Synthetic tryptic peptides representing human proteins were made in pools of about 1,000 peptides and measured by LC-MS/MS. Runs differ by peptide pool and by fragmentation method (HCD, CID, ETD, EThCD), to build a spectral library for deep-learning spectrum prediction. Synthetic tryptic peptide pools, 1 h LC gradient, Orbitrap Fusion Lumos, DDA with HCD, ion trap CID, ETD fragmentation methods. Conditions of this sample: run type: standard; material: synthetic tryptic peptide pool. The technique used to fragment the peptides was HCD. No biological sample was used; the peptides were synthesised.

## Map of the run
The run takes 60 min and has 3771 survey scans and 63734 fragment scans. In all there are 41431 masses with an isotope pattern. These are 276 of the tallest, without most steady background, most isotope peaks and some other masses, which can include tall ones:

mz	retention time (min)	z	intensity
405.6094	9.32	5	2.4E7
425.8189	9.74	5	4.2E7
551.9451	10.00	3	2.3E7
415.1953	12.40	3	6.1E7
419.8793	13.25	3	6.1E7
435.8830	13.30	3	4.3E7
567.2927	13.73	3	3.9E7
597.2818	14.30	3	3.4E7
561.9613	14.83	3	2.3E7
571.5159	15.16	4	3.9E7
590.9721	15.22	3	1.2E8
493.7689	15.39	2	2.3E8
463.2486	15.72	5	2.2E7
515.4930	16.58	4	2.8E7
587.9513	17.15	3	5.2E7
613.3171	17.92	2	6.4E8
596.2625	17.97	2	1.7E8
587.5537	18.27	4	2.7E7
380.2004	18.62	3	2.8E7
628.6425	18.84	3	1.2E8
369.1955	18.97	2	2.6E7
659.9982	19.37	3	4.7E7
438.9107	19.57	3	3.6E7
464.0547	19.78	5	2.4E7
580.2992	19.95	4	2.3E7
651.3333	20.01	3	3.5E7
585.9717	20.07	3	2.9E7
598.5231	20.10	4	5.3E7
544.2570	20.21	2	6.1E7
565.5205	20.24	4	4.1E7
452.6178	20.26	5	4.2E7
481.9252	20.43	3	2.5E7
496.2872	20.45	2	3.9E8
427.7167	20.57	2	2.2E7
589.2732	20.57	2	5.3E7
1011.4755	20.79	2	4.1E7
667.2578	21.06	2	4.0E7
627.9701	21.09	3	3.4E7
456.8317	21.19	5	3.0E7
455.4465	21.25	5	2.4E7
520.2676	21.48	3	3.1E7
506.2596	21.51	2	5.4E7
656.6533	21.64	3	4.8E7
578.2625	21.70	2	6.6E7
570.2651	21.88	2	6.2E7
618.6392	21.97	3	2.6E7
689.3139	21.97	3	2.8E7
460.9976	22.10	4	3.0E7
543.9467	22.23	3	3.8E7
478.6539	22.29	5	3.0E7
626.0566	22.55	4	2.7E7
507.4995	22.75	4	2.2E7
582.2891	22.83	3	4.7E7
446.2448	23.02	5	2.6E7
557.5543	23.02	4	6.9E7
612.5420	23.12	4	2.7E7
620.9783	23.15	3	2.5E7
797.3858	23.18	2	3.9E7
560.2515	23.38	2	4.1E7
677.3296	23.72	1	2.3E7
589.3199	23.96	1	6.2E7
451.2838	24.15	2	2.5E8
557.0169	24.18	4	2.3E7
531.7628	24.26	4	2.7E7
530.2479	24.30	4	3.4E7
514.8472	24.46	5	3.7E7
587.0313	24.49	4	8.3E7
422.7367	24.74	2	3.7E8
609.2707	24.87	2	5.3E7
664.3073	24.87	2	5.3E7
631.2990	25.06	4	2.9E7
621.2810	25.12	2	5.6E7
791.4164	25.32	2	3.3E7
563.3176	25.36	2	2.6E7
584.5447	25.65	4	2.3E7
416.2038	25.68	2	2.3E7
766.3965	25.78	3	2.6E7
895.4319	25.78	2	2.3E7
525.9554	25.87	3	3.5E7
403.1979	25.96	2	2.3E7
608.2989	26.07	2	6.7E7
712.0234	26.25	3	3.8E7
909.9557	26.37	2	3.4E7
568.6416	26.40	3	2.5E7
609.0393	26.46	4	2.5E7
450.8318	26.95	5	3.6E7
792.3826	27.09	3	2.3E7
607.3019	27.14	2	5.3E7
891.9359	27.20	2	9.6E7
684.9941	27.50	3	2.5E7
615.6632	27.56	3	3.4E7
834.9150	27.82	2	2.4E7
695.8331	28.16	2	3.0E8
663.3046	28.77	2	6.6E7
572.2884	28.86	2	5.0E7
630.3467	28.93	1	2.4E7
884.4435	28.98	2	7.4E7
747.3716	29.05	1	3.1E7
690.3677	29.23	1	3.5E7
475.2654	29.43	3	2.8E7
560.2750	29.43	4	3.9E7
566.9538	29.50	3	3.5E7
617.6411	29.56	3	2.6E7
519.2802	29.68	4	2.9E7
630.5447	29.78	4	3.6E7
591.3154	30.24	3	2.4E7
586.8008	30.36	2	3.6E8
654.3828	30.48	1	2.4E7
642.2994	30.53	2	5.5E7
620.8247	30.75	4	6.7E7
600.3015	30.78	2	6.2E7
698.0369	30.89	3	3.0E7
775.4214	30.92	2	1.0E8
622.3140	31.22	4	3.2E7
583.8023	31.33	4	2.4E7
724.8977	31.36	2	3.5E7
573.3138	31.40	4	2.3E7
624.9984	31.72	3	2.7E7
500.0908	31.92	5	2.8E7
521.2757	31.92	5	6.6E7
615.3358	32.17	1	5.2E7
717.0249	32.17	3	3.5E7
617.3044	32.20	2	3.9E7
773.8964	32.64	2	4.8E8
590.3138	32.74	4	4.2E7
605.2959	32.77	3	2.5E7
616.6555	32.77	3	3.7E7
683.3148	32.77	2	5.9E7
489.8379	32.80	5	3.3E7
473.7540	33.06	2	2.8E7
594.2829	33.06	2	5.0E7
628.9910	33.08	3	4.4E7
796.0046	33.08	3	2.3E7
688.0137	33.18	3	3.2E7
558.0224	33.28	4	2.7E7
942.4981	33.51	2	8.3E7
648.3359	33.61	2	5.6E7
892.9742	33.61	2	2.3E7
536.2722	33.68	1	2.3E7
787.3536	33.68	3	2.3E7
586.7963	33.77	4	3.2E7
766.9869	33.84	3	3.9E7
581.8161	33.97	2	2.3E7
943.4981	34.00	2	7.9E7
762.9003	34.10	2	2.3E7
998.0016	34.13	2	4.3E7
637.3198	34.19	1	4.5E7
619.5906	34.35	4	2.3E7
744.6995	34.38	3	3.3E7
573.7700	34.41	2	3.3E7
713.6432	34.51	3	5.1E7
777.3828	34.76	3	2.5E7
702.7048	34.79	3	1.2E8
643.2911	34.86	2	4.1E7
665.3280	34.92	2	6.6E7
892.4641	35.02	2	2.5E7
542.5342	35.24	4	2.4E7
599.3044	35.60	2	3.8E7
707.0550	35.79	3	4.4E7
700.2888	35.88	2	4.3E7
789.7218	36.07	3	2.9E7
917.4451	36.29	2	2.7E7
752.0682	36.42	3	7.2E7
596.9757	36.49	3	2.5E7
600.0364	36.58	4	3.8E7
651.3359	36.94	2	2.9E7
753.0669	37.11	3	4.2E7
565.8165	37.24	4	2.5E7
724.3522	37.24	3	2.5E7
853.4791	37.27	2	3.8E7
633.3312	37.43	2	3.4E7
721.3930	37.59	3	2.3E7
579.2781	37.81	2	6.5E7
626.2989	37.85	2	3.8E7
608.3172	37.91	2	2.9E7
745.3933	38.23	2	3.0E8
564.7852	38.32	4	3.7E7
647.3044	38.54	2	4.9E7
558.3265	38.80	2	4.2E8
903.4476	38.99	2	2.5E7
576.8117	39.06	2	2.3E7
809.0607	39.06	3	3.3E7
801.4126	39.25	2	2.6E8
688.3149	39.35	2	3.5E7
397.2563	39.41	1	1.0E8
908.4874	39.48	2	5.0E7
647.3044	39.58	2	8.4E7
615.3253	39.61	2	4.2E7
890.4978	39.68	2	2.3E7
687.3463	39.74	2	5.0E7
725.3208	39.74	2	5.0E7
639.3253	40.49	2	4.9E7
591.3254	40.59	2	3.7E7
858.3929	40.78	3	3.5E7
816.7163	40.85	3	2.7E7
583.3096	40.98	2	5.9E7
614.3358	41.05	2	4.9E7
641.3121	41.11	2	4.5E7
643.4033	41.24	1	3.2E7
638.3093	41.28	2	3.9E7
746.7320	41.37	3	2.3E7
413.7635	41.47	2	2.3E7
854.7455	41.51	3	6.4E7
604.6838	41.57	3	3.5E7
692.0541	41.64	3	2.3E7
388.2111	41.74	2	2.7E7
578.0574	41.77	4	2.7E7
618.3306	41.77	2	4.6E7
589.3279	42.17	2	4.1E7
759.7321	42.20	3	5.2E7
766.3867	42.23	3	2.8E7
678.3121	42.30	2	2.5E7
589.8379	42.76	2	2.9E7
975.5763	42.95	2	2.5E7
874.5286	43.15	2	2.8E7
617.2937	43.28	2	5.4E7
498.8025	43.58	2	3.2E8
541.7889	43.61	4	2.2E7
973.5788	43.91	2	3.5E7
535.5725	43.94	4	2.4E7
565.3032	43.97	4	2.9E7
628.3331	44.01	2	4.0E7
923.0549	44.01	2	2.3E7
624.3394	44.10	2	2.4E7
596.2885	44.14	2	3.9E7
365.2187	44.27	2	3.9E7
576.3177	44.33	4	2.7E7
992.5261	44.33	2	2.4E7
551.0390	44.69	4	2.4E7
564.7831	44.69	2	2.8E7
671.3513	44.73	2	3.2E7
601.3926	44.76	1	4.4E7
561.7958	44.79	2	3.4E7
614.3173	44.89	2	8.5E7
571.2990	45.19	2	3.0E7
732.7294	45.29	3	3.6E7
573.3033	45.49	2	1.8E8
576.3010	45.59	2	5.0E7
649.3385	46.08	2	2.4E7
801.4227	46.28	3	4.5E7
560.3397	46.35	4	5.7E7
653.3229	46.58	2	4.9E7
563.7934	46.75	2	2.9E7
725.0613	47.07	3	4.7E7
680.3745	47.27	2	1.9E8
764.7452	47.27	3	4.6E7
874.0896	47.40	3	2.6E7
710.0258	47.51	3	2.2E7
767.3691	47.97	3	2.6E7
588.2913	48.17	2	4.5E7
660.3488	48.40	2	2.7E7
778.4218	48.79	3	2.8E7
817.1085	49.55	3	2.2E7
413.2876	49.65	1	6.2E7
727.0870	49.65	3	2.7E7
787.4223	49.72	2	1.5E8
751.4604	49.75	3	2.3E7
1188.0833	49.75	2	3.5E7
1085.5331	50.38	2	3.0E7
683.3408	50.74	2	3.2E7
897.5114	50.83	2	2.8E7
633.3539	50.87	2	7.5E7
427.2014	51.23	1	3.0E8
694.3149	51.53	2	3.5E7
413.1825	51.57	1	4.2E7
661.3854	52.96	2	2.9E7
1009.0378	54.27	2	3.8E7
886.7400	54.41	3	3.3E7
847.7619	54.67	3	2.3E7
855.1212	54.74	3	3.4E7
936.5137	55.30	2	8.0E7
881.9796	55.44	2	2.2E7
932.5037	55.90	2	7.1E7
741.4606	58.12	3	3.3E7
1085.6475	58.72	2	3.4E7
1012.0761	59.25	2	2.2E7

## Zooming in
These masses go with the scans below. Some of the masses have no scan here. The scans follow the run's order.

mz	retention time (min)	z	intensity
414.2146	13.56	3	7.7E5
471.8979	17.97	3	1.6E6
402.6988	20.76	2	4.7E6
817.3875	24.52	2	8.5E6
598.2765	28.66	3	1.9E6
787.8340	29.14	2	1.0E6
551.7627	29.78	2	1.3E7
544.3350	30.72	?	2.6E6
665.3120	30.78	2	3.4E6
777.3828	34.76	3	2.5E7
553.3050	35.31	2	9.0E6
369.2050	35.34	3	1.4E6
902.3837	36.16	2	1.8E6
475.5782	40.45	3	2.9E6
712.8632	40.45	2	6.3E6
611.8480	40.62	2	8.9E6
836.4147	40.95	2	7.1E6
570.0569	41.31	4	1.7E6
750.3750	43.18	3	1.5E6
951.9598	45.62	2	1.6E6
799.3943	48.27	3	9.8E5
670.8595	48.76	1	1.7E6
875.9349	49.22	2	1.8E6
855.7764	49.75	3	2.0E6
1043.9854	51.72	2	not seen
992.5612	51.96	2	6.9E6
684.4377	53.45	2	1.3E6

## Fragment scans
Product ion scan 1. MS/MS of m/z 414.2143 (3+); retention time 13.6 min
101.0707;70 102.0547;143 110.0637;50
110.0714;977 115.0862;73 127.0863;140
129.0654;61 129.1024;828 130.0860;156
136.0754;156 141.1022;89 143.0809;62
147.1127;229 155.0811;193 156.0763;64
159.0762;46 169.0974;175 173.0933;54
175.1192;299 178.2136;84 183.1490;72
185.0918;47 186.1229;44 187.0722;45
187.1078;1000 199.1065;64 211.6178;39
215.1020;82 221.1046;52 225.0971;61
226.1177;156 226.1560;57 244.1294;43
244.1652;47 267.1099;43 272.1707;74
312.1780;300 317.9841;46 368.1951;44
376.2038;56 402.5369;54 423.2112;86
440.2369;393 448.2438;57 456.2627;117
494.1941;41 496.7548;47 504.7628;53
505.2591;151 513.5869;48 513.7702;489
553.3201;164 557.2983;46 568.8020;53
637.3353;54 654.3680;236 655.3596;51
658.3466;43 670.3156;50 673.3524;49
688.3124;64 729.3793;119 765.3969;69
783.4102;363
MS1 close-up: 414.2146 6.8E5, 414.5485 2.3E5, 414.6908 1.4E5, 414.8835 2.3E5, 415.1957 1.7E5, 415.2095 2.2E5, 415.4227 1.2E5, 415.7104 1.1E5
Marked peaks:
* 101.0707 = Imm-Q
* 102.0547 = Imm-E
* 110.0714 = Imm-H
* 175.1192 = y1
* 187.1078 = a2
* 215.1020 = b2
* 221.1046 = b4-NH3^2
* 244.1294 = int DK
* 312.1780 = y2
* 423.2112 = y3-NH3
* 440.2369 = y3
* 504.7628 = y8-H2O^2
* 505.2591 = y8-NH3^2
* 513.7702 = y8^2
* 553.3201 = y4
* 637.3353 = y5-NH3
* 654.3680 = y5
* 688.3124 = b6
* 765.3969 = y6-H2O
* 783.4102 = y6
Call: DVDKETLQHR - confident, 99%

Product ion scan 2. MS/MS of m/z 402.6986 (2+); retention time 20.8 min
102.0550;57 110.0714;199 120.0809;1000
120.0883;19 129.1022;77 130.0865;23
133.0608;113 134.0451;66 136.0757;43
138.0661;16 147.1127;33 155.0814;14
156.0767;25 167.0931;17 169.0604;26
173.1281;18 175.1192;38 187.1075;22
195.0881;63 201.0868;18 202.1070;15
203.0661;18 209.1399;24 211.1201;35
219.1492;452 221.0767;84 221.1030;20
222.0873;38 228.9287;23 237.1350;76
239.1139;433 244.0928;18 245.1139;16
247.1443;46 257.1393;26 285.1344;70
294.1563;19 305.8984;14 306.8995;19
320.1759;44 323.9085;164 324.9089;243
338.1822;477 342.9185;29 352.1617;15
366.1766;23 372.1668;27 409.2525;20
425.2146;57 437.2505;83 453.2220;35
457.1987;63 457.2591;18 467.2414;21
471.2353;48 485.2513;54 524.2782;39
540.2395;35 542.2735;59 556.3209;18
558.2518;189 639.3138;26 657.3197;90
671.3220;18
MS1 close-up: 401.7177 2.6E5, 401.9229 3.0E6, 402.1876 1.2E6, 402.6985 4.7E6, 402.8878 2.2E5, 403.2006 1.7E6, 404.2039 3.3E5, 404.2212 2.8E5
Marked peaks:
* 110.0714 = Imm-H
* 120.0809 = Imm-F
* 134.0451 = y1
* 187.1075 = int VS
* 203.0661 = y2-H2O
* 209.1399 = int HV-CO
* 211.1201 = int TH-CO
* 219.1492 = a2
* 221.0767 = y2
* 221.1030 = int TH-H2O
* 237.1350 = int HV
* 239.1139 = int TH
* 247.1443 = b2
* 320.1759 = int VTH-H2O
* 338.1822 = int VTH
* 425.2146 = int THVS
* 437.2505 = int VTHV
* 457.2591 = a4
* 467.2414 = b4-H2O
* 485.2513 = b4
* 540.2395 = y5-H2O
* 558.2518 = y5
* 639.3138 = y6-H2O
* 657.3197 = y6
Call: FVTHVSD - confident, 99%

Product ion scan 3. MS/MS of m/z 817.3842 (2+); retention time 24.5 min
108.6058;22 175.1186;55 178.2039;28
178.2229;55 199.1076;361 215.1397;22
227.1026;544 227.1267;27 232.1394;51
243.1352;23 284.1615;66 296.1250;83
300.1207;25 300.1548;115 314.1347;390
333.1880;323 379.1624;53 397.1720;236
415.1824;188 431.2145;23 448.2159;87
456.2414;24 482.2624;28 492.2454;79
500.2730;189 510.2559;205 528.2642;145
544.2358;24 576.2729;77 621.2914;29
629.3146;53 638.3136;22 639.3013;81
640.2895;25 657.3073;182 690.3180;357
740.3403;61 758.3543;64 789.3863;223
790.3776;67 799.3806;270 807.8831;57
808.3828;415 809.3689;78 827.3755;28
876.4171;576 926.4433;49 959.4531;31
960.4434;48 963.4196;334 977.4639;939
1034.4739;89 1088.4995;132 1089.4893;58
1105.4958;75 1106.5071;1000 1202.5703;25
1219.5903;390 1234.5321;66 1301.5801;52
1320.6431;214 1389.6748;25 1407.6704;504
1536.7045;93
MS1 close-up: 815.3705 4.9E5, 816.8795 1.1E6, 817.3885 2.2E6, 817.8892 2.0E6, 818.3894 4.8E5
Marked peaks:
* 175.1186 = y1
* 199.1076 = a2
* 215.1397 = int TL
* 227.1026 = b2
* 232.1394 = y2
* 243.1352 = int LE
* 296.1250 = b3-H2O
* 314.1347 = b3
* 333.1880 = y3
* 397.1720 = b4-H2O
* 415.1824 = b4
* 431.2145 = int ESTL
* 448.2159 = y4
* 500.2730 = a5
* 510.2559 = b5-H2O
* 528.2642 = b5
* 576.2729 = y5
* 629.3146 = a6
* 639.3013 = b6-H2O
* 657.3073 = b6
* 690.3180 = y6
* 740.3403 = b7-H2O
* 758.3543 = b7
* 789.3863 = y7
* 790.3776 = y7 13C
* 808.3828 = prec-H2O^2
* 827.3755 = b8-H2O
* 876.4171 = y8
* 926.4433 = b9-H2O
* 959.4531 = y9-H2O
* 960.4434 = y9-NH3
* 977.4639 = y9
* 1088.4995 = y10-H2O
* 1089.4893 = y10-NH3
* 1106.5071 = y10
* 1202.5703 = y11-NH3
* 1219.5903 = y11
* 1301.5801 = b12
* 1320.6431 = y12
* 1407.6704 = y13
* 1536.7045 = y14
Call: PESTLETSVNQDTGR - confident, 99%

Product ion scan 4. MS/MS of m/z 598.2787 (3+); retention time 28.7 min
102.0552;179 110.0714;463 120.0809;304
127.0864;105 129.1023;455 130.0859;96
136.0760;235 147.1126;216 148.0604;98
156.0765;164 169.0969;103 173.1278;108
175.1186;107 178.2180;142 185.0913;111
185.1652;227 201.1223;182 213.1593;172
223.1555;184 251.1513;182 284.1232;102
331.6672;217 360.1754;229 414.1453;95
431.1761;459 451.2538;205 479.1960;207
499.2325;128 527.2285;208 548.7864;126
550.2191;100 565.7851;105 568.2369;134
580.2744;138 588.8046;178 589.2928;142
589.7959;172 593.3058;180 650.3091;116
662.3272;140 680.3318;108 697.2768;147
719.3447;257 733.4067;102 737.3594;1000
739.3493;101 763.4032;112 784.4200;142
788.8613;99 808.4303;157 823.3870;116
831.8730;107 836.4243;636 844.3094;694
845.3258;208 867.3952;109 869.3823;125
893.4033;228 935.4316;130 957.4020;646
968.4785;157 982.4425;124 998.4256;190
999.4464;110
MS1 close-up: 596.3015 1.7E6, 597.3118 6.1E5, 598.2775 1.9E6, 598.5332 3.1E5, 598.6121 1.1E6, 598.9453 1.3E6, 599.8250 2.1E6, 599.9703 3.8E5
Marked peaks:
* 102.0552 = Imm-E
* 110.0714 = Imm-H
* 148.0604 = y1
* 185.1652 = int VI-CO
* 213.1593 = int VI
* 223.1555 = a2
* 251.1513 = b2
* 284.1232 = int PGE
* 331.6672 = b7-H2O^2
* 360.1754 = b8-H2O^2
* 414.1453 = int M[+15.9949]EH
* 431.1761 = y4
* 479.1960 = y8^2
* 527.2285 = int IM[+15.9949]EH
* 548.7864 = b11^2
* 550.2191 = y5-H2O
* 568.2369 = y5
* 593.3058 = b6
* 662.3272 = b7-H2O
* 680.3318 = b7
* 697.2768 = y6
* 719.3447 = b8-H2O
* 737.3594 = b8
* 808.4303 = a9
* 823.3870 = b16^2
* 836.4243 = b9
* 844.3094 = y7
* 845.3258 = y7 13C
* 893.4033 = y8-CH4SO
* 957.4020 = y8
Call: HILDGGSGVIM[+15.9949]EHPGEE - confident, 99%

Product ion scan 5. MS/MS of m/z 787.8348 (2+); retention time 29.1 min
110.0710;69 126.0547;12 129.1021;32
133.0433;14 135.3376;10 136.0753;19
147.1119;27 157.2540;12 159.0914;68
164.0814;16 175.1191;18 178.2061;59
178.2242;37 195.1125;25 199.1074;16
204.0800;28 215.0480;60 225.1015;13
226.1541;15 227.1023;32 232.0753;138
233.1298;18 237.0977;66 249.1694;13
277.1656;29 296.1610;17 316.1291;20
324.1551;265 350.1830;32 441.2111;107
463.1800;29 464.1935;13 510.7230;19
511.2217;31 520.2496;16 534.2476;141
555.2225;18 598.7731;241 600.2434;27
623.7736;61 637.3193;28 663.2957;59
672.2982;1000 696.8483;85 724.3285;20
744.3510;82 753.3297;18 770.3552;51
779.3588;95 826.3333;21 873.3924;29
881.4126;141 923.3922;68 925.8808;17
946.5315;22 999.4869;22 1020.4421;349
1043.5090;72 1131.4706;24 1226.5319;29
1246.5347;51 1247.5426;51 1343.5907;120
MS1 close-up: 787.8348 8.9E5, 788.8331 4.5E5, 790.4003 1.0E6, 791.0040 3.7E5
Marked peaks:
* 110.0710 = Imm-H
* 133.0433 = Imm-C(cam)
* 159.0914 = Imm-W
* 195.1125 = int PP
* 199.1074 = int PE-CO
* 204.0800 = a2
* 227.1023 = int PE
* 232.0753 = b2
* 316.1291 = int WE
* 324.1551 = int PPE
* 463.1800 = y3
* 510.7230 = y8^2
* 555.2225 = b5
* 600.2434 = y4
* 623.7736 = y10^2
* 663.2957 = y11-H2O^2
* 672.2982 = y11^2
* 744.3510 = int PPPEHW
* 826.3333 = y6
* 923.3922 = y7
* 1020.4421 = y8
* 1131.4706 = y9-H2O
* 1246.5347 = y10
* 1247.5426 = y10 13C
* 1343.5907 = y11
Call: AC[+57.0215]PPEPPPEHWEE - confident, 99%

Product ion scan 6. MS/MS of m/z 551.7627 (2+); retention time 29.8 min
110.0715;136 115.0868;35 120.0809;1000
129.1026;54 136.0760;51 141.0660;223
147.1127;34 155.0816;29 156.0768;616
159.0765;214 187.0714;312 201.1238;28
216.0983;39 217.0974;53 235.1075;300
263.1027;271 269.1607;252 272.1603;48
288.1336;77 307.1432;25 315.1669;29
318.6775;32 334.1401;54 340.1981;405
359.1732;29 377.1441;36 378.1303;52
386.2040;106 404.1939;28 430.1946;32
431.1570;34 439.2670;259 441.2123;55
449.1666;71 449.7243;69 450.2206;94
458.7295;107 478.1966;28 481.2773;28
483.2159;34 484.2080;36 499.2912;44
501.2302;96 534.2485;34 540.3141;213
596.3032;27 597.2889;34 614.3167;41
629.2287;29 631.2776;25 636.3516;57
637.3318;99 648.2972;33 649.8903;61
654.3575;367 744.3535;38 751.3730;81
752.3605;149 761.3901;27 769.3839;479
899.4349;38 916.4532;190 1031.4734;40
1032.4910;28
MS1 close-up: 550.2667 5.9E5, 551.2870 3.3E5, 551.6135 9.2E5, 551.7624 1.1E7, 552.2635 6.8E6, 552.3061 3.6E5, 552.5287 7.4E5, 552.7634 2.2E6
Marked peaks:
* 110.0715 = Imm-H
* 120.0809 = Imm-F
* 156.0768 = y1
* 159.0765 = a2
* 187.0714 = b2
* 201.1238 = int TV
* 216.0983 = int NT
* 235.1075 = int DF-CO
* 263.1027 = int DF
* 269.1607 = y2
* 272.1603 = int TVA
* 315.1669 = int NTV
* 318.6775 = y6-H2O^2
* 334.1401 = b3
* 340.1981 = y3
* 377.1441 = int FDN
* 378.1303 = int DFD
* 386.2040 = int NTVA
* 430.1946 = int DNTV
* 431.1570 = b4-H2O
* 439.2670 = y4
* 449.1666 = b4
* 449.7243 = y8-H2O^2
* 450.2206 = y8-NH3^2
* 458.7295 = y8^2
* 478.1966 = int FDNT
* 540.3141 = y5
* 636.3516 = y6-H2O
* 637.3318 = y6-NH3
* 654.3575 = y6
* 751.3730 = y7-H2O
* 752.3605 = y7-NH3
* 769.3839 = y7
* 916.4532 = y8
* 1031.4734 = y9
* 1032.4910 = y9 13C
Call: ADFDNTVAIH - confident, 99%

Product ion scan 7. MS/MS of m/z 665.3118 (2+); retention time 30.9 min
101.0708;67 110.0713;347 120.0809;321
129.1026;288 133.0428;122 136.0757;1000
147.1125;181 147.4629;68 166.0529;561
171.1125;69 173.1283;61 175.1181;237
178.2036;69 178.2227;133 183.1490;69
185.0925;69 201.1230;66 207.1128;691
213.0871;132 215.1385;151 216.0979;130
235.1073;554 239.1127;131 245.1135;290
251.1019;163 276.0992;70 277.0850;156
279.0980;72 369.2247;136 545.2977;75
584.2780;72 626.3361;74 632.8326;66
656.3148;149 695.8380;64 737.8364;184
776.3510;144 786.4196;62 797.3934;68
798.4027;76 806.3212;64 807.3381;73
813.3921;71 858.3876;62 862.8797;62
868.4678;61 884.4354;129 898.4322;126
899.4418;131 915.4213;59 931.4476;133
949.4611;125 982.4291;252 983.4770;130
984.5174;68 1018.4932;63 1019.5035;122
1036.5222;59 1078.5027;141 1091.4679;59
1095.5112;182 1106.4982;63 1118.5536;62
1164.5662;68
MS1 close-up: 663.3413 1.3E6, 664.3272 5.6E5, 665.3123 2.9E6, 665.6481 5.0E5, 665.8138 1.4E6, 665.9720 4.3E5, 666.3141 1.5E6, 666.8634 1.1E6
Marked peaks:
* 101.0708 = Imm-Q
* 110.0713 = Imm-H
* 136.0757 = Imm-Y
* 166.0529 = y1
* 207.1128 = a2
* 215.1385 = int LT
* 216.0979 = int SQ
* 235.1073 = b2
* 251.1019 = int SY
* 276.0992 = y2-H2O
* 277.0850 = y2-NH3
* 786.4196 = b7
* 982.4291 = y8
* 1018.4932 = b9-H2O
* 1095.5112 = y9
* 1164.5662 = b10
Call: AYLTIHSYSQM[+15.9949] - confident, 99%

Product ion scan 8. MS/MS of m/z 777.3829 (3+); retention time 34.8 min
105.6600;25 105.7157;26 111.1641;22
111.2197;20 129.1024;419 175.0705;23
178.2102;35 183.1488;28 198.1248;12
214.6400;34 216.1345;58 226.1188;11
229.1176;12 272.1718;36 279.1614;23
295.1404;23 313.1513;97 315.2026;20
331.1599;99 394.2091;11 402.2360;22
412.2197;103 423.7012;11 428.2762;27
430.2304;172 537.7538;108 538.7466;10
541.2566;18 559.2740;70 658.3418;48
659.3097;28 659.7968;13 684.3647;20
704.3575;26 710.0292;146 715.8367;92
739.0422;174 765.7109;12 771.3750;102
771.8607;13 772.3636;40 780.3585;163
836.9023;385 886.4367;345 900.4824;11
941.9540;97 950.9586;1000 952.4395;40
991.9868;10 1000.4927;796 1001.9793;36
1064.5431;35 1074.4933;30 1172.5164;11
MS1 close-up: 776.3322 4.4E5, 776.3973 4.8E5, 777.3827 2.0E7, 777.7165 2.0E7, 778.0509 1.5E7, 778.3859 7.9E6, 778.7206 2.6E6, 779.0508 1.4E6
Marked peaks:
* 175.0705 = a2
* 198.1248 = int SK-H2O
* 214.6400 = y3^2
* 216.1345 = int SK
* 229.1176 = int VE
* 272.1718 = y2
* 279.1614 = y4^2
* 313.1513 = b3-H2O
* 315.2026 = int SKV
* 331.1599 = b3
* 402.2360 = a4
* 412.2197 = b4-H2O
* 423.7012 = y6^2
* 428.2762 = y3
* 430.2304 = b4
* 537.7538 = y8^2
* 541.2566 = b5-H2O
* 559.2740 = b5
* 658.3418 = b6
* 710.0292 = y17^3
* 715.8367 = y11^2
* 739.0422 = y18^3
* 771.3750 = prec-H2O^3
* 780.3585 = y12^2
* 836.9023 = y13^2
* 886.4367 = y14^2
* 941.9540 = y15-H2O^2
* 950.9586 = y15^2
* 991.9868 = y16-NH3^2
* 1000.4927 = y16^2
* 1064.5431 = y17^2
* 1074.4933 = y8
Call: DSKVEVIELQDVEC[+57.0215]EERPR - confident, 99%

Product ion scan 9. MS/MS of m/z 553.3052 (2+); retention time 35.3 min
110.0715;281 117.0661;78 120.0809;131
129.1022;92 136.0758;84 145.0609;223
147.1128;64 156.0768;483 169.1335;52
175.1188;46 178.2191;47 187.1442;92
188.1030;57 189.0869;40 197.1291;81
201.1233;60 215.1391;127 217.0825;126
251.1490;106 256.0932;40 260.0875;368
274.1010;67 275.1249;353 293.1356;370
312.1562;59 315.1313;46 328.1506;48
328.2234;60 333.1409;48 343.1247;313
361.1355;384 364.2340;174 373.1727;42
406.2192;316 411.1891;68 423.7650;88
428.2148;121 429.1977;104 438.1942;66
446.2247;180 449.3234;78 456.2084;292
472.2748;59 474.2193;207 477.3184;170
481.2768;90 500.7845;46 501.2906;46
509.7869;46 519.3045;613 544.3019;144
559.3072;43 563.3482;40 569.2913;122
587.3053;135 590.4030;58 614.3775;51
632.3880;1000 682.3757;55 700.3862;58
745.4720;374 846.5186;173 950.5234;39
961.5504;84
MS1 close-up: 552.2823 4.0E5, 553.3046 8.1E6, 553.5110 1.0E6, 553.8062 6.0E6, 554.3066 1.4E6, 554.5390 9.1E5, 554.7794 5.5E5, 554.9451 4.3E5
Marked peaks:
* 110.0715 = Imm-H
* 117.0661 = a2
* 145.0609 = b2
* 156.0768 = y1
* 187.1442 = int TL-CO
* 189.0869 = int DT-CO
* 197.1291 = int TL-H2O
* 215.1391 = int TL
* 217.0825 = int DT
* 251.1490 = int LH
* 256.0932 = int GDT-H2O
* 260.0875 = b3
* 274.1010 = int GDT
* 275.1249 = y2-H2O
* 293.1356 = y2
* 328.2234 = int TLL
* 333.1409 = a4
* 343.1247 = b4-H2O
* 361.1355 = b4
* 364.2340 = int LLH
* 406.2192 = y3
* 423.7650 = y7^2
* 446.2247 = a5
* 456.2084 = b5-H2O
* 472.2748 = y8-H2O^2
* 474.2193 = b5
* 477.3184 = int LLLH
* 481.2768 = y8^2
* 500.7845 = y9-H2O^2
* 501.2906 = y4-H2O
* 509.7869 = y9^2
* 519.3045 = y4
* 544.3019 = prec-H2O^2
* 559.3072 = a6
* 569.2913 = b6-H2O
* 587.3053 = b6
* 632.3880 = y5
* 682.3757 = b7-H2O
* 700.3862 = b7
* 745.4720 = y6
* 846.5186 = y7
* 950.5234 = b9
* 961.5504 = y8
Call: SGDTLLLLHH - confident, 99%

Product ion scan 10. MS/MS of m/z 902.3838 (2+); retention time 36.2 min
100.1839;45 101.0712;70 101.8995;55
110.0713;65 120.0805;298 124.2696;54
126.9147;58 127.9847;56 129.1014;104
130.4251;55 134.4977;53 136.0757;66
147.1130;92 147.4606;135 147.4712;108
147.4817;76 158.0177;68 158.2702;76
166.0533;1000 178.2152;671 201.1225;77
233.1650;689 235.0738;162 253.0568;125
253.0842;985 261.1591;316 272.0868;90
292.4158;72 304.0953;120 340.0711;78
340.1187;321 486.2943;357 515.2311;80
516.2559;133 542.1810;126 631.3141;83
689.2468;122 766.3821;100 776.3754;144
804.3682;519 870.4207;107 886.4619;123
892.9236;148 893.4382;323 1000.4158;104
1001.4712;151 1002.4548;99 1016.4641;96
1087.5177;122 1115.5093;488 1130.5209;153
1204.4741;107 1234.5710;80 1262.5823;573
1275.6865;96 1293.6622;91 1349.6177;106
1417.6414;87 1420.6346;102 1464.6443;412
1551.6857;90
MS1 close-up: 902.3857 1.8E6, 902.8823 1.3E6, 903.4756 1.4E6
Marked peaks:
* 110.0713 = Imm-H
* 120.0805 = Imm-F
* 136.0757 = Imm-Y
* 166.0533 = y1
* 233.1650 = a2
* 235.0738 = y2-H2O
* 253.0842 = y2
* 261.1591 = b2
* 340.1187 = y3
* 542.1810 = y5
* 689.2468 = y6
* 776.3754 = a6
* 804.3682 = b6
* 1016.4641 = b8
* 1087.5177 = a9
* 1115.5093 = b9
* 1262.5823 = b10
* 1349.6177 = b11
* 1464.6443 = b12
* 1551.6857 = b13
Call: FIYENHPDVFSDSSM[+15.9949] - confident, 99%

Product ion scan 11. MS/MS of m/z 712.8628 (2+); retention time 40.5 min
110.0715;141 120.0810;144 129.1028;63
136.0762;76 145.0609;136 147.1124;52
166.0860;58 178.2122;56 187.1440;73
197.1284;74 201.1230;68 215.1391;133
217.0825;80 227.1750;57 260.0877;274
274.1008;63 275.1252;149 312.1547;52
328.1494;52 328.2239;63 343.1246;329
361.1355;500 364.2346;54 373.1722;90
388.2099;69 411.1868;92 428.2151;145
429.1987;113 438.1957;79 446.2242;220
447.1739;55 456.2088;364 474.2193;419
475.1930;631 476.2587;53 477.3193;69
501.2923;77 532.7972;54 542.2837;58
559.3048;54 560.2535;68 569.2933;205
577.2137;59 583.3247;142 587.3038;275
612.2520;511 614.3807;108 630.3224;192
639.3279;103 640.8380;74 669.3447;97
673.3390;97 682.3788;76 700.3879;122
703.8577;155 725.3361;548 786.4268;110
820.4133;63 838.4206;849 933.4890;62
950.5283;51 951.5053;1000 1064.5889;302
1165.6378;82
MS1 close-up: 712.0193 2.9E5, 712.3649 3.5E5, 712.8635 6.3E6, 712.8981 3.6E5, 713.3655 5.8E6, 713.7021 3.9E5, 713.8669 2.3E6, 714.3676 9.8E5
Relative to scan 9, the neutral mass is about 319.12 Da heavier. Shared peaks include scan 9's b2, b3, b4, b5, b6, b7 and b9. Shifted by that mass: scan 9's y1 to 475.1930 (y4 here), y2 to 612.2520 (y5 here), y3 to 725.3361 (y6 here), y4 to 838.4206 (y7 here), y5 to 951.5053 (y8 here).
Marked peaks:
* 110.0715 = Imm-H
* 120.0810 = Imm-F
* 145.0609 = b2
* 166.0860 = y1
* 187.1440 = int TL-CO
* 197.1284 = int TL-H2O
* 215.1391 = int TL
* 217.0825 = int DT
* 227.1750 = int LL
* 260.0877 = b3
* 274.1008 = int GDT
* 275.1252 = int HH
* 328.2239 = int TLL
* 343.1246 = b4-H2O
* 361.1355 = b4
* 364.2346 = int LLH
* 388.2099 = int LHH
* 446.2242 = a5
* 447.1739 = int HHGD
* 456.2088 = b5-H2O
* 474.2193 = b5
* 475.1930 = y4
* 476.2587 = y8^2
* 477.3193 = int LLLH
* 501.2923 = int LLHH
* 532.7972 = y9^2
* 559.3048 = a6
* 569.2933 = b6-H2O
* 583.3247 = y10^2
* 587.3038 = b6
* 612.2520 = y5
* 630.3224 = b12^2
* 640.8380 = y11^2
* 669.3447 = y12^2
* 682.3788 = b7-H2O
* 700.3879 = b7
* 703.8577 = prec-H2O^2
* 725.3361 = y6
* 820.4133 = y7-H2O
* 838.4206 = y7
* 933.4890 = y8-H2O
* 950.5283 = b9
* 951.5053 = y8
* 1064.5889 = y9
* 1165.6378 = y10
Call: SGDTLLLLHHGDF - confident, 99%

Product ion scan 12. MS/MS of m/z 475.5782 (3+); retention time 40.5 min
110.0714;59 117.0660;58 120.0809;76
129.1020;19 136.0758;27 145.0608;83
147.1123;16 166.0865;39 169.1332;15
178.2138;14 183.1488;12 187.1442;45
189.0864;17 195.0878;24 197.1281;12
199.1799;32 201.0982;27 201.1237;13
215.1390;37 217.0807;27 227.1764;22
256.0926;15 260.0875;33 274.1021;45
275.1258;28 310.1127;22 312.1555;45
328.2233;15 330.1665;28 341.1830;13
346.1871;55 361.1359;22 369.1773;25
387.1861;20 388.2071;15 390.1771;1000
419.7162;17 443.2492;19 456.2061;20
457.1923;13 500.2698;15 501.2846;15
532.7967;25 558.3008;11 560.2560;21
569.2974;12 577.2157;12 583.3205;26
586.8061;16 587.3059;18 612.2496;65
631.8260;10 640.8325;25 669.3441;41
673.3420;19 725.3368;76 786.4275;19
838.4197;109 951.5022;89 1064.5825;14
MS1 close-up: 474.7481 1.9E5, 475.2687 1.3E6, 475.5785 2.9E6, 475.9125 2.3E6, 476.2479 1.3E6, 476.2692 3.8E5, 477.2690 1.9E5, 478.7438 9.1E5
The same neutral mass as scan 11, in a different charge state and at about the same time. The peaks in common include scan 11's y6, y7, y8, y9, y9^2, y10^2, y11^2 and y12^2.
Marked peaks:
* 110.0714 = Imm-H
* 117.0660 = a2
* 120.0809 = Imm-F
* 145.0608 = b2
* 166.0865 = y1
* 256.0926 = int GDT-H2O
* 260.0875 = b3
* 274.1021 = int GDT
* 310.1127 = int HGD
* 312.1555 = int DTL-H2O
* 328.2233 = int TLL
* 330.1665 = int DTL
* 361.1359 = b4
* 387.1861 = int GDTL
* 388.2071 = int LHH
* 419.7162 = y7^2
* 443.2492 = int DTLL
* 456.2061 = b5-H2O
* 532.7967 = y9^2
* 569.2974 = b6-H2O
* 583.3205 = y10^2
* 587.3059 = b6
* 612.2496 = y5
* 631.8260 = y11-H2O^2
* 640.8325 = y11^2
* 669.3441 = y12^2
* 725.3368 = y6
* 838.4197 = y7
* 951.5022 = y8
* 1064.5825 = y9
Call: SGDTLLLLHHGDF - confident, 99%

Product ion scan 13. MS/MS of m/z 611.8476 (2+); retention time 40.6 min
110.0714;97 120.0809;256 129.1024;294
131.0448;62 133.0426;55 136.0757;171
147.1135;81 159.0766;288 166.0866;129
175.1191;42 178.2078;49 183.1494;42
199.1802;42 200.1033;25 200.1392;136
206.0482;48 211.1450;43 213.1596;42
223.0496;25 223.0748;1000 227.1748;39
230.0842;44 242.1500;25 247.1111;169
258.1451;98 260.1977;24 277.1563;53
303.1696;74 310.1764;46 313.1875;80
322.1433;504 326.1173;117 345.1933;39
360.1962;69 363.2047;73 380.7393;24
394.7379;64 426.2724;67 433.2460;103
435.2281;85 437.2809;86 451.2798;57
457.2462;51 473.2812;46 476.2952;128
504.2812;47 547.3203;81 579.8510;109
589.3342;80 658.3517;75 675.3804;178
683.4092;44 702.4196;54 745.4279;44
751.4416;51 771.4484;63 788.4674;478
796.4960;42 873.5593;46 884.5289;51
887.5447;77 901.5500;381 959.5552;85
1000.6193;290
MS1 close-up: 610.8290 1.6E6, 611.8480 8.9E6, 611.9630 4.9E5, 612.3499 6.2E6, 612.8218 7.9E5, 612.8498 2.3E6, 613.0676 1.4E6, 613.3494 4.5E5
Marked peaks:
* 136.0757 = Imm-Y
* 159.0766 = y2-CH4SO
* 199.1802 = int II-CO
* 200.1033 = int AQ
* 200.1392 = b2
* 213.1596 = int IV
* 223.0748 = y2
* 227.1748 = int II
* 242.1500 = int QI
* 247.1111 = int VM[+15.9949]
* 258.1451 = y3-CH4SO
* 277.1563 = int YL
* 313.1875 = int LAQ
* 322.1433 = y3
* 345.1933 = b3-H2O
* 360.1962 = int IVM[+15.9949]
* 363.2047 = b3
* 394.7379 = b7^2
* 426.2724 = int LAQI
* 435.2281 = y4
* 451.2798 = b8^2
* 473.2812 = int IIVM[+15.9949]
* 547.3203 = b5
* 579.8510 = prec-CH4SO^2
* 658.3517 = b6-NH3
* 675.3804 = b6
* 683.4092 = y7-CH4SO
* 788.4674 = b7
* 796.4960 = y8-CH4SO
* 873.5593 = a8
* 884.5289 = b8-NH3
* 901.5500 = b8
* 959.5552 = y9-CH4SO
* 1000.6193 = b9
Call: AKYLAQIIVM[+15.9949]G - confident, 99%

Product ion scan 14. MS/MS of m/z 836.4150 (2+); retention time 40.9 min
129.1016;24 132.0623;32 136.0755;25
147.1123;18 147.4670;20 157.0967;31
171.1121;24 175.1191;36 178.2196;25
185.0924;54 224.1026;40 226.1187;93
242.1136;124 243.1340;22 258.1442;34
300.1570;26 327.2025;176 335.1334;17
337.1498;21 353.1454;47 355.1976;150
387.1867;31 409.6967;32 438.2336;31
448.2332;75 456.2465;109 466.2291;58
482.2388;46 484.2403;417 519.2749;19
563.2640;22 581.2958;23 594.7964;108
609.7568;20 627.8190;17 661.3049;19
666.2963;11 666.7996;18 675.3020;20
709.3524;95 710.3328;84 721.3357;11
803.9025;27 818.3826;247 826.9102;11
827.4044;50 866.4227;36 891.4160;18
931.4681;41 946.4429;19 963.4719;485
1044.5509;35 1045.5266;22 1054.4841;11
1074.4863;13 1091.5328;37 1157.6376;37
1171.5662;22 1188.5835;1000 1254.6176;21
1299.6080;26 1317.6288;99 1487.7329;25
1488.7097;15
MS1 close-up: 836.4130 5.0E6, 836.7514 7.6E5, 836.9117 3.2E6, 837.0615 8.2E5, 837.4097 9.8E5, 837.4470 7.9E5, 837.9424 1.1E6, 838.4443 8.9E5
Marked peaks:
* 157.0967 = a2
* 171.1121 = int GL
* 175.1191 = y1
* 185.0924 = b2
* 224.1026 = b3-H2O
* 226.1187 = int PQ
* 242.1136 = b3
* 243.1340 = int LE
* 258.1442 = int SGL
* 300.1570 = int GLE
* 327.2025 = a4
* 355.1976 = b4
* 387.1867 = int SGLE
* 448.2332 = y3
* 456.2465 = a5
* 466.2291 = b5-H2O
* 482.2388 = y8^2
* 484.2403 = b5
* 563.2640 = y4
* 581.2958 = b6
* 594.7964 = y10^2
* 709.3524 = b7
* 710.3328 = y5
* 827.4044 = prec-H2O^2
* 866.4227 = y7
* 946.4429 = y8-NH3
* 963.4719 = y8
* 1091.5328 = y9
* 1171.5662 = y10-NH3
* 1188.5835 = y10
* 1299.6080 = y11-H2O
* 1317.6288 = y11
* 1487.7329 = y13
Call: PSGLEPQPGVFDC[+57.0215]LR - confident, 99%

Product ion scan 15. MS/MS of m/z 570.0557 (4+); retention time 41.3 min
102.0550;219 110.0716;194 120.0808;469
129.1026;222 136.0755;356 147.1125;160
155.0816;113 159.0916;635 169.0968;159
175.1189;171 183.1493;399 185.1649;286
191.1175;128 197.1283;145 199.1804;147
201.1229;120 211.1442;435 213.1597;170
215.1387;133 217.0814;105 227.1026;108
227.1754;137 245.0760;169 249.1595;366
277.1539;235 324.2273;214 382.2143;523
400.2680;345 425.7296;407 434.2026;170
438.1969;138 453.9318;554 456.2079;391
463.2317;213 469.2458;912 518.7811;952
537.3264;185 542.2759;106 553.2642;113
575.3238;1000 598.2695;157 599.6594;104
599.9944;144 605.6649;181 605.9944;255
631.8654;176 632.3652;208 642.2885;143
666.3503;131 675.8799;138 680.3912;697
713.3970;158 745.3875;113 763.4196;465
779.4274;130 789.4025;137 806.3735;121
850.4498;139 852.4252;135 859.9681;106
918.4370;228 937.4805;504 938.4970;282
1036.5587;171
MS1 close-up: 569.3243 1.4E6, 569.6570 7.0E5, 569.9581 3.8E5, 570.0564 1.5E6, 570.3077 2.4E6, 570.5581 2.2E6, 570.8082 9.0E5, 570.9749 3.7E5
Marked peaks:
* 102.0550 = Imm-E
* 110.0716 = Imm-H
* 136.0755 = Imm-Y
* 155.0816 = int PG
* 159.0916 = Imm-W
* 175.1189 = y1
* 183.1493 = int PL-CO
* 185.1649 = int LV-CO
* 199.1804 = int LL-CO
* 211.1442 = int PL
* 213.1597 = int LV
* 227.1026 = int EP
* 227.1754 = int LL
* 249.1595 = a2
* 277.1539 = b2
* 324.2273 = int PLL
* 382.2143 = y6^2
* 400.2680 = y3
* 425.7296 = y7^2
* 453.9318 = y12^3
* 456.2079 = int PGTAE
* 463.2317 = b3
* 469.2458 = y8^2
* 518.7811 = y9^2
* 537.3264 = y4
* 542.2759 = b4-H2O
* 553.2642 = int PGTAEP
* 575.3238 = y10^2
* 605.6649 = y17^3
* 605.9944 = y17^3 13C
* 631.8654 = y11^2
* 632.3652 = y11^2 13C
* 680.3912 = y12^2
* 763.4196 = y6
* 789.4025 = b7
* 850.4498 = y7
* 918.4370 = b8
* 937.4805 = y8
* 938.4970 = y8 13C
* 1036.5587 = y9
Call: LYWPGTAEPLLVSSPEHPKR - confident, 99%

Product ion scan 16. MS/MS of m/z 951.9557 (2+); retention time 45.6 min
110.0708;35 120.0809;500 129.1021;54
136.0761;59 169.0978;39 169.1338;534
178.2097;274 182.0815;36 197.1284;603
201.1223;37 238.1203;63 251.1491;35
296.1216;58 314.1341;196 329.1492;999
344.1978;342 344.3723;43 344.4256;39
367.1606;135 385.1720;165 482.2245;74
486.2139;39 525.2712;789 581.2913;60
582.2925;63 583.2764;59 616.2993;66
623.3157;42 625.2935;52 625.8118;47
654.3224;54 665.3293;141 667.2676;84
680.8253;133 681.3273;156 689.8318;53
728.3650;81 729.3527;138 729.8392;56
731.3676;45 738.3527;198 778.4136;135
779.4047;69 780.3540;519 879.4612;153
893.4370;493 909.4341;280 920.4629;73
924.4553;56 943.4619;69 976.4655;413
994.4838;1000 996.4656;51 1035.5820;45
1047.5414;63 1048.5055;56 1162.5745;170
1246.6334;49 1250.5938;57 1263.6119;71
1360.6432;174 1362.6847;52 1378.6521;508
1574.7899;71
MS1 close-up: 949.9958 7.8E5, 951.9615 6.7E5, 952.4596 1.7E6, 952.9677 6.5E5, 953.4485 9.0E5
Marked peaks:
* 110.0708 = Imm-H
* 120.0809 = Imm-F
* 136.0761 = Imm-Y
* 169.0978 = int PA
* 169.1338 = int PV-CO
* 182.0815 = y1
* 197.1284 = int PV
* 251.1491 = int HI
* 296.1216 = int PSE-H2O
* 314.1341 = int PSE
* 329.1492 = y2
* 344.1978 = int PVF
* 385.1720 = int PASE
* 482.2245 = int PASEP
* 525.2712 = y4
* 581.2913 = int PASEPV
* 616.2993 = b12-H2O^2
* 654.3224 = y5
* 665.3293 = int PSETHI
* 667.2676 = b6
* 680.8253 = b13-H2O^2
* 681.3273 = b13-H2O^2 13C
* 689.8318 = b13^2
* 729.3527 = b14-H2O^2
* 738.3527 = b14^2
* 780.3540 = b7
* 893.4370 = b8
* 909.4341 = y8
* 976.4655 = b9-H2O
* 994.4838 = b9
* 1162.5745 = b11
* 1360.6432 = b13-H2O
* 1378.6521 = b13
Call: DPSETHILTPASEPVFY - fairly confident, 90%

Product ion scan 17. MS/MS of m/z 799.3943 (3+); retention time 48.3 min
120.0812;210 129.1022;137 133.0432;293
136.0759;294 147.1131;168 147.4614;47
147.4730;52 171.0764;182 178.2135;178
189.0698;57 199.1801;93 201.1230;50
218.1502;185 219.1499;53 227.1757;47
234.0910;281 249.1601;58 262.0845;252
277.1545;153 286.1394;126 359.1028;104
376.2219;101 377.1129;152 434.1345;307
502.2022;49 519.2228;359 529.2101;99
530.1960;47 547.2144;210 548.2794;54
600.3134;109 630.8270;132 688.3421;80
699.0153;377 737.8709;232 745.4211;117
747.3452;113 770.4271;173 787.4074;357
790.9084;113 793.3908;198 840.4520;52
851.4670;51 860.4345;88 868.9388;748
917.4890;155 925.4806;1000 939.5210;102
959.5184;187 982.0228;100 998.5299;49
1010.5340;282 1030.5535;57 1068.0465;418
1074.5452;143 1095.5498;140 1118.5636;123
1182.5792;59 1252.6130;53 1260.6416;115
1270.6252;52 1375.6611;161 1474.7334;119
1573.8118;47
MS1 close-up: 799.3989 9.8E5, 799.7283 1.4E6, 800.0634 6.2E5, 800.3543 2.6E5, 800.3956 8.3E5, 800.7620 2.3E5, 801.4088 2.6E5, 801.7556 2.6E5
Marked peaks:
* 129.1022 = y1-H2O
* 133.0432 = a1
* 136.0759 = Imm-Y
* 147.1131 = y1
* 199.1801 = int II-CO
* 201.1230 = y2-NH3
* 218.1502 = y2
* 219.1499 = y2 13C
* 227.1757 = int II
* 234.0910 = a2
* 249.1601 = int IY-CO
* 262.0845 = b2
* 277.1545 = int IY
* 286.1394 = int DGI
* 359.1028 = b3-H2O
* 376.2219 = int IYV
* 377.1129 = b3
* 434.1345 = b4
* 519.2228 = a5
* 529.2101 = b5-H2O
* 547.2144 = b5
* 630.8270 = y11^2
* 688.3421 = y12^2
* 737.8709 = y13^2
* 745.4211 = y6
* 787.4074 = y14^2
* 793.3908 = prec-H2O^3
* 868.9388 = y15^2
* 925.4806 = y16^2
* 959.5184 = y8
* 982.0228 = y17^2
* 1010.5340 = y18^2
* 1068.0465 = y19^2
* 1074.5452 = y9
* 1118.5636 = y20^2
* 1260.6416 = y11
* 1375.6611 = y12
* 1474.7334 = y13
* 1573.8118 = y14
Call: C[+57.0215]TDGIIYVVDSVDVDRLEEAK - confident, 99%

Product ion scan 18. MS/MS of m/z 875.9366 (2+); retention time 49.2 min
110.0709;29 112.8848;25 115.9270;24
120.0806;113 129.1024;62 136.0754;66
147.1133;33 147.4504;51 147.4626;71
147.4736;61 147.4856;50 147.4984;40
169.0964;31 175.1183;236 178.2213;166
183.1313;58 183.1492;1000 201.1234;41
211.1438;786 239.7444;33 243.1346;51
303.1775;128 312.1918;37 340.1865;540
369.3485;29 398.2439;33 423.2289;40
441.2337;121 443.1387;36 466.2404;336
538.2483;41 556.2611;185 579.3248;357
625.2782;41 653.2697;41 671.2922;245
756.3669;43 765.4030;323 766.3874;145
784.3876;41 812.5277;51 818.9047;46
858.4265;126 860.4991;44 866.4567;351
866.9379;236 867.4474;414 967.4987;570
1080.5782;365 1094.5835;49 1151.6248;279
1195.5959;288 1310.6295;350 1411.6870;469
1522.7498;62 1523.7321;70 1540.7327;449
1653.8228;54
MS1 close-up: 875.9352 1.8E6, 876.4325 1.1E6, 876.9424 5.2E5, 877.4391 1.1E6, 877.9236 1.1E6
Marked peaks:
* 136.0754 = Imm-Y
* 175.1183 = y1
* 183.1492 = a2
* 211.1438 = b2
* 243.1346 = int LE
* 303.1775 = y2
* 312.1918 = a3
* 340.1865 = b3
* 423.2289 = b4-H2O
* 441.2337 = b4
* 466.2404 = y3
* 538.2483 = b5-H2O
* 556.2611 = b5
* 579.3248 = y4
* 653.2697 = b6-H2O
* 671.2922 = b6
* 765.4030 = y5
* 818.9047 = y13-NH3^2
* 866.4567 = y6
* 866.9379 = prec-H2O^2
* 867.4474 = prec-H2O^2 13C
* 967.4987 = y7
* 1080.5782 = y8
* 1195.5959 = y9
* 1310.6295 = y10
* 1411.6870 = y11
* 1540.7327 = y12
* 1653.8228 = y13
Call: PLETDDLTTWLYQR - confident, 99%

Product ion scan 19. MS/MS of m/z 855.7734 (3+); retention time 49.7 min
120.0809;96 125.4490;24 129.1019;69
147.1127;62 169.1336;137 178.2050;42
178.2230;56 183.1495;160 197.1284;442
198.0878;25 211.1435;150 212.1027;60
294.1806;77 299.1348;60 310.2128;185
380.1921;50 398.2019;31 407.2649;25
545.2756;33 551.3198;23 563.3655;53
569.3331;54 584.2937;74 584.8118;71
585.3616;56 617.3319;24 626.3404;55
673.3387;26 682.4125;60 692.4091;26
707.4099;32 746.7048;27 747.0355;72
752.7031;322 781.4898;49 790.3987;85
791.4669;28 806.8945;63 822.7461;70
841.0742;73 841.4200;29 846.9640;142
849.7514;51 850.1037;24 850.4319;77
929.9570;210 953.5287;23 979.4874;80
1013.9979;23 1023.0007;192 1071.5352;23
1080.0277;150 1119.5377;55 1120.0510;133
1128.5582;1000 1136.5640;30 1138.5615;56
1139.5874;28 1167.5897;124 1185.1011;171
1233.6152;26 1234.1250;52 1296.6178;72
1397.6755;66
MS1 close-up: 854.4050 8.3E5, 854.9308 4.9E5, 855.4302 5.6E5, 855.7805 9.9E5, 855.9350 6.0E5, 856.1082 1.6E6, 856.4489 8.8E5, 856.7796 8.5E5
Marked peaks:
* 120.0809 = Imm-F
* 129.1019 = y1-H2O
* 147.1127 = y1
* 169.1336 = a2
* 183.1495 = int PL-CO
* 197.1284 = b2
* 211.1435 = int PL
* 212.1027 = int PN
* 294.1806 = y2
* 299.1348 = int PNS
* 310.2128 = b3
* 398.2019 = int PNSV
* 407.2649 = b4
* 545.2756 = int PNSVF
* 563.3655 = y4
* 584.2937 = y9^2
* 692.4091 = y5
* 707.4099 = b7
* 752.7031 = y19^3
* 790.3987 = y20^3
* 791.4669 = y6
* 806.8945 = y13^2
* 822.7461 = y21^3
* 850.1037 = prec-NH3^3
* 929.9570 = y15^2
* 979.4874 = y16^2
* 1013.9979 = y17-H2O^2
* 1023.0007 = y17^2
* 1080.0277 = b19^2
* 1119.5377 = y19-H2O^2
* 1120.0510 = y19-NH3^2
* 1128.5582 = y19^2
* 1136.5640 = b20^2
* 1167.5897 = y9
* 1185.1011 = y20^2
* 1233.6152 = y21^2
* 1234.1250 = y21^2 13C
* 1296.6178 = y10
* 1397.6755 = y11
Call: VPLPNSVFVNTTESC[+57.0215]EVERLFK - confident, 99%

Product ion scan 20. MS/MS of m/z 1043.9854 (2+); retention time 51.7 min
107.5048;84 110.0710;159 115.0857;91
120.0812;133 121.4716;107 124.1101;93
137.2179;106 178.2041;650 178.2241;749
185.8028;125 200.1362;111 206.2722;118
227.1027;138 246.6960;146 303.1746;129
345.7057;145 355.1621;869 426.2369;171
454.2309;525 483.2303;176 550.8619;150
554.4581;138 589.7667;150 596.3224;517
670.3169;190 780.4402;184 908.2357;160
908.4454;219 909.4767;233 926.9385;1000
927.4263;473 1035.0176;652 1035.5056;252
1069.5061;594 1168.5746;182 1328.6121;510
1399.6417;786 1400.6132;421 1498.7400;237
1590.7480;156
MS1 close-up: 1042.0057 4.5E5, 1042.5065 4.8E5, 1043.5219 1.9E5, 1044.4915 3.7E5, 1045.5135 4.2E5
Marked peaks:
* 110.0710 = Imm-H
* 120.0812 = Imm-F
* 227.1027 = int PE
* 355.1621 = int PEQ
* 454.2309 = int PEQV
* 483.2303 = y5
* 596.3224 = y6
* 670.3169 = b6-H2O
* 780.4402 = y8
* 909.4767 = y9
* 926.9385 = y17^2
* 927.4263 = y17^2 13C
* 1069.5061 = y10
* 1168.5746 = y11
* 1328.6121 = y12
* 1399.6417 = y13
Call: FSPEQVAC[+57.0215]VC[+57.0215]EALLQAGHA - confident, 99%

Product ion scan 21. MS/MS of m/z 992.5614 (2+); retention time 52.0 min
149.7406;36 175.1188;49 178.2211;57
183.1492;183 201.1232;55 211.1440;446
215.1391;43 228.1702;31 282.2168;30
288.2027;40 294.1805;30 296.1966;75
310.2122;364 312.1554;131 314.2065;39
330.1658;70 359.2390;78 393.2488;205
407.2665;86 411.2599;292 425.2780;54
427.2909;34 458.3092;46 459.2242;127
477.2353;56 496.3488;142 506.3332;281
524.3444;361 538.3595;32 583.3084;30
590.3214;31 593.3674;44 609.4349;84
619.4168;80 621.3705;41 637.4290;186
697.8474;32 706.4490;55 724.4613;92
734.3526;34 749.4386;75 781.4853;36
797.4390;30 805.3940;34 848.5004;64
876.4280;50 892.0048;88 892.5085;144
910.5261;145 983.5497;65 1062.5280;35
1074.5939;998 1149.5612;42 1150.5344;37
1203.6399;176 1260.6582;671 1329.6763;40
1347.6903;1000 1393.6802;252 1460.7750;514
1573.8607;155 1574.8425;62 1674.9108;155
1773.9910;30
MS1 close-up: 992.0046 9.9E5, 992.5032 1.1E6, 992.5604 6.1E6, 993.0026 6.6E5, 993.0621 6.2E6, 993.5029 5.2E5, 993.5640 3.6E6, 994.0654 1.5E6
Marked peaks:
* 175.1188 = y1
* 183.1492 = a2
* 201.1232 = int VT
* 211.1440 = b2
* 215.1391 = int TL
* 282.2168 = a3
* 288.2027 = y2
* 296.1966 = int LVT-H2O
* 310.2122 = b3
* 314.2065 = int LVT
* 359.2390 = y3
* 393.2488 = b4-H2O
* 411.2599 = b4
* 427.2909 = int LVTL
* 458.3092 = y4
* 496.3488 = a5
* 506.3332 = b5-H2O
* 524.3444 = b5
* 609.4349 = a6
* 619.4168 = b6-H2O
* 621.3705 = y5
* 637.4290 = b6
* 706.4490 = b7-H2O
* 724.4613 = b7
* 781.4853 = b8
* 848.5004 = y7
* 892.5085 = b9-H2O
* 910.5261 = b9
* 983.5497 = prec-H2O^2
* 1074.5939 = y9
* 1203.6399 = y10
* 1260.6582 = y11
* 1329.6763 = y12-H2O
* 1347.6903 = y12
* 1460.7750 = y13
* 1573.8607 = y14
* 1574.8425 = y14 13C
* 1674.9108 = y15
* 1773.9910 = y16
Call: PLVTLLSGEPEVQYVALR - confident, 99%

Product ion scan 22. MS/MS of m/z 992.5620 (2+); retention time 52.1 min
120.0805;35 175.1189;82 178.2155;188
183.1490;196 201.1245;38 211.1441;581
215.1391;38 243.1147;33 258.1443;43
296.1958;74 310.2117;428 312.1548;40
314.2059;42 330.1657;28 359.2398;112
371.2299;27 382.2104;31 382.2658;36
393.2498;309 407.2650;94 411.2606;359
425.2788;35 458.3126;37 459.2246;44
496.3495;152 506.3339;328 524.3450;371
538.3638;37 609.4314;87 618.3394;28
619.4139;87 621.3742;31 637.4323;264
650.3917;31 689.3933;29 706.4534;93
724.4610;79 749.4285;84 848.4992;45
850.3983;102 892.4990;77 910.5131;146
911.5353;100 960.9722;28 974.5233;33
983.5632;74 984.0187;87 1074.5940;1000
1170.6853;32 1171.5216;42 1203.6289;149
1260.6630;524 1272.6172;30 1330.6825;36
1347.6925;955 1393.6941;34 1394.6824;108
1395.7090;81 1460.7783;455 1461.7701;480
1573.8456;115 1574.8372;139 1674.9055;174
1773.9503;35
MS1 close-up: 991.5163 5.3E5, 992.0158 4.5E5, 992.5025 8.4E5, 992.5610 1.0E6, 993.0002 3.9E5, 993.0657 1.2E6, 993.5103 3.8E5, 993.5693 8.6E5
The same precursor as scan 21 and at about the same time. The peaks in common include scan 21's y7, y9, y10, y11, y12, y13, y14 and y15.
Marked peaks:
* 175.1189 = y1
* 183.1490 = a2
* 201.1245 = int VT
* 211.1441 = b2
* 215.1391 = int TL
* 258.1443 = int LSG
* 296.1958 = int LVT-H2O
* 310.2117 = b3
* 314.2059 = int LVT
* 359.2398 = y3
* 371.2299 = int LLSG
* 393.2498 = b4-H2O
* 411.2606 = b4
* 458.3126 = y4
* 496.3495 = a5
* 506.3339 = b5-H2O
* 524.3450 = b5
* 609.4314 = a6
* 619.4139 = b6-H2O
* 621.3742 = y5
* 637.4323 = b6
* 706.4534 = b7-H2O
* 724.4610 = b7
* 749.4285 = y6
* 848.4992 = y7
* 910.5131 = b9
* 983.5632 = prec-H2O^2
* 1074.5940 = y9
* 1203.6289 = y10
* 1260.6630 = y11
* 1330.6825 = y12-NH3
* 1347.6925 = y12
* 1460.7783 = y13
* 1461.7701 = y13 13C
* 1573.8456 = y14
* 1574.8372 = y14 13C
* 1674.9055 = y15
* 1773.9503 = y16
Call: PLVTLLSGEPEVQYVALR - confident, 99%

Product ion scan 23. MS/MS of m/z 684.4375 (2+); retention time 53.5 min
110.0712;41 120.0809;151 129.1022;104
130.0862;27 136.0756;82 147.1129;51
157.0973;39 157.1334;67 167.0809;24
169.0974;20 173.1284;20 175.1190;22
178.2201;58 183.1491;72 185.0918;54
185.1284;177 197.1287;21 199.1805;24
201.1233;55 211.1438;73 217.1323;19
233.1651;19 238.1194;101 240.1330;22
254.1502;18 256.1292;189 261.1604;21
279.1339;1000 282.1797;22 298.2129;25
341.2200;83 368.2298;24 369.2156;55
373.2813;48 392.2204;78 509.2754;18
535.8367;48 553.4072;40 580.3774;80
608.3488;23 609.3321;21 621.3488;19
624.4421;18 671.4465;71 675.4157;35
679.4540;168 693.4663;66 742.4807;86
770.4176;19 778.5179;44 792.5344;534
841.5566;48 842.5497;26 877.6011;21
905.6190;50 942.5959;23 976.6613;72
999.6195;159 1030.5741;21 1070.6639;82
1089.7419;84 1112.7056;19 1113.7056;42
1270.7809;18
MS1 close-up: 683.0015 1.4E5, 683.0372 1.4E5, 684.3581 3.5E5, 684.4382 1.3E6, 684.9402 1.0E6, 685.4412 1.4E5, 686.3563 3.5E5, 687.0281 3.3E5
Marked peaks:
* 136.0756 = Imm-Y
* 157.1334 = a2
* 185.1284 = b2
* 240.1330 = int PAA
* 279.1339 = y2
* 282.1797 = int AIP
* 298.2129 = b3
* 368.2298 = int PAAK
* 392.2204 = y3
* 535.8367 = y10^2
* 580.3774 = int PAAKLV
* 778.5179 = b8
* 877.6011 = b9
* 976.6613 = b10
* 1070.6639 = y10
* 1089.7419 = b11
Call: LAIPAAKLVVLPY - confident, 99%

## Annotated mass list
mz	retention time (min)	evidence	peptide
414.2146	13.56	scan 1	DVDKETLQHR
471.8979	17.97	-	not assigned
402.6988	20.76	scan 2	FVTHVSD
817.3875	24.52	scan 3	PESTLETSVNQDTGR
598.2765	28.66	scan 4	HILDGGSGVIM[+15.9949]EHPGEE
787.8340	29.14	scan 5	AC[+57.0215]PPEPPPEHWEE
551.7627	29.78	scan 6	ADFDNTVAIH
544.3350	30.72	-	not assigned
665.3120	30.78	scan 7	AYLTIHSYSQM[+15.9949]
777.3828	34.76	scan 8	DSKVEVIELQDVEC[+57.0215]EERPR
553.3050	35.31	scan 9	SGDTLLLLHH
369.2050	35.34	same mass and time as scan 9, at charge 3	SGDTLLLLHH
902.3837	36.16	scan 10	FIYENHPDVFSDSSM[+15.9949]
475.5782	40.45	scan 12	SGDTLLLLHHGDF
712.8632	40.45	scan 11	SGDTLLLLHHGDF
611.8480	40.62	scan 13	AKYLAQIIVM[+15.9949]G
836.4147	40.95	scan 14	PSGLEPQPGVFDC[+57.0215]LR
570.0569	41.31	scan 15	LYWPGTAEPLLVSSPEHPKR
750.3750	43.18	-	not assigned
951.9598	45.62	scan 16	DPSETHILTPASEPVFY
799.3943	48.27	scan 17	C[+57.0215]TDGIIYVVDSVDVDRLEEAK
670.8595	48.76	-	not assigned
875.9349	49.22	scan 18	PLETDDLTTWLYQR
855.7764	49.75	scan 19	VPLPNSVFVNTTESC[+57.0215]EVERLFK
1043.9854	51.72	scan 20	FSPEQVAC[+57.0215]VC[+57.0215]EALLQAGHA
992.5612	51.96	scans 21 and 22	PLVTLLSGEPEVQYVALR
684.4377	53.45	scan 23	LAIPAAKLVVLPY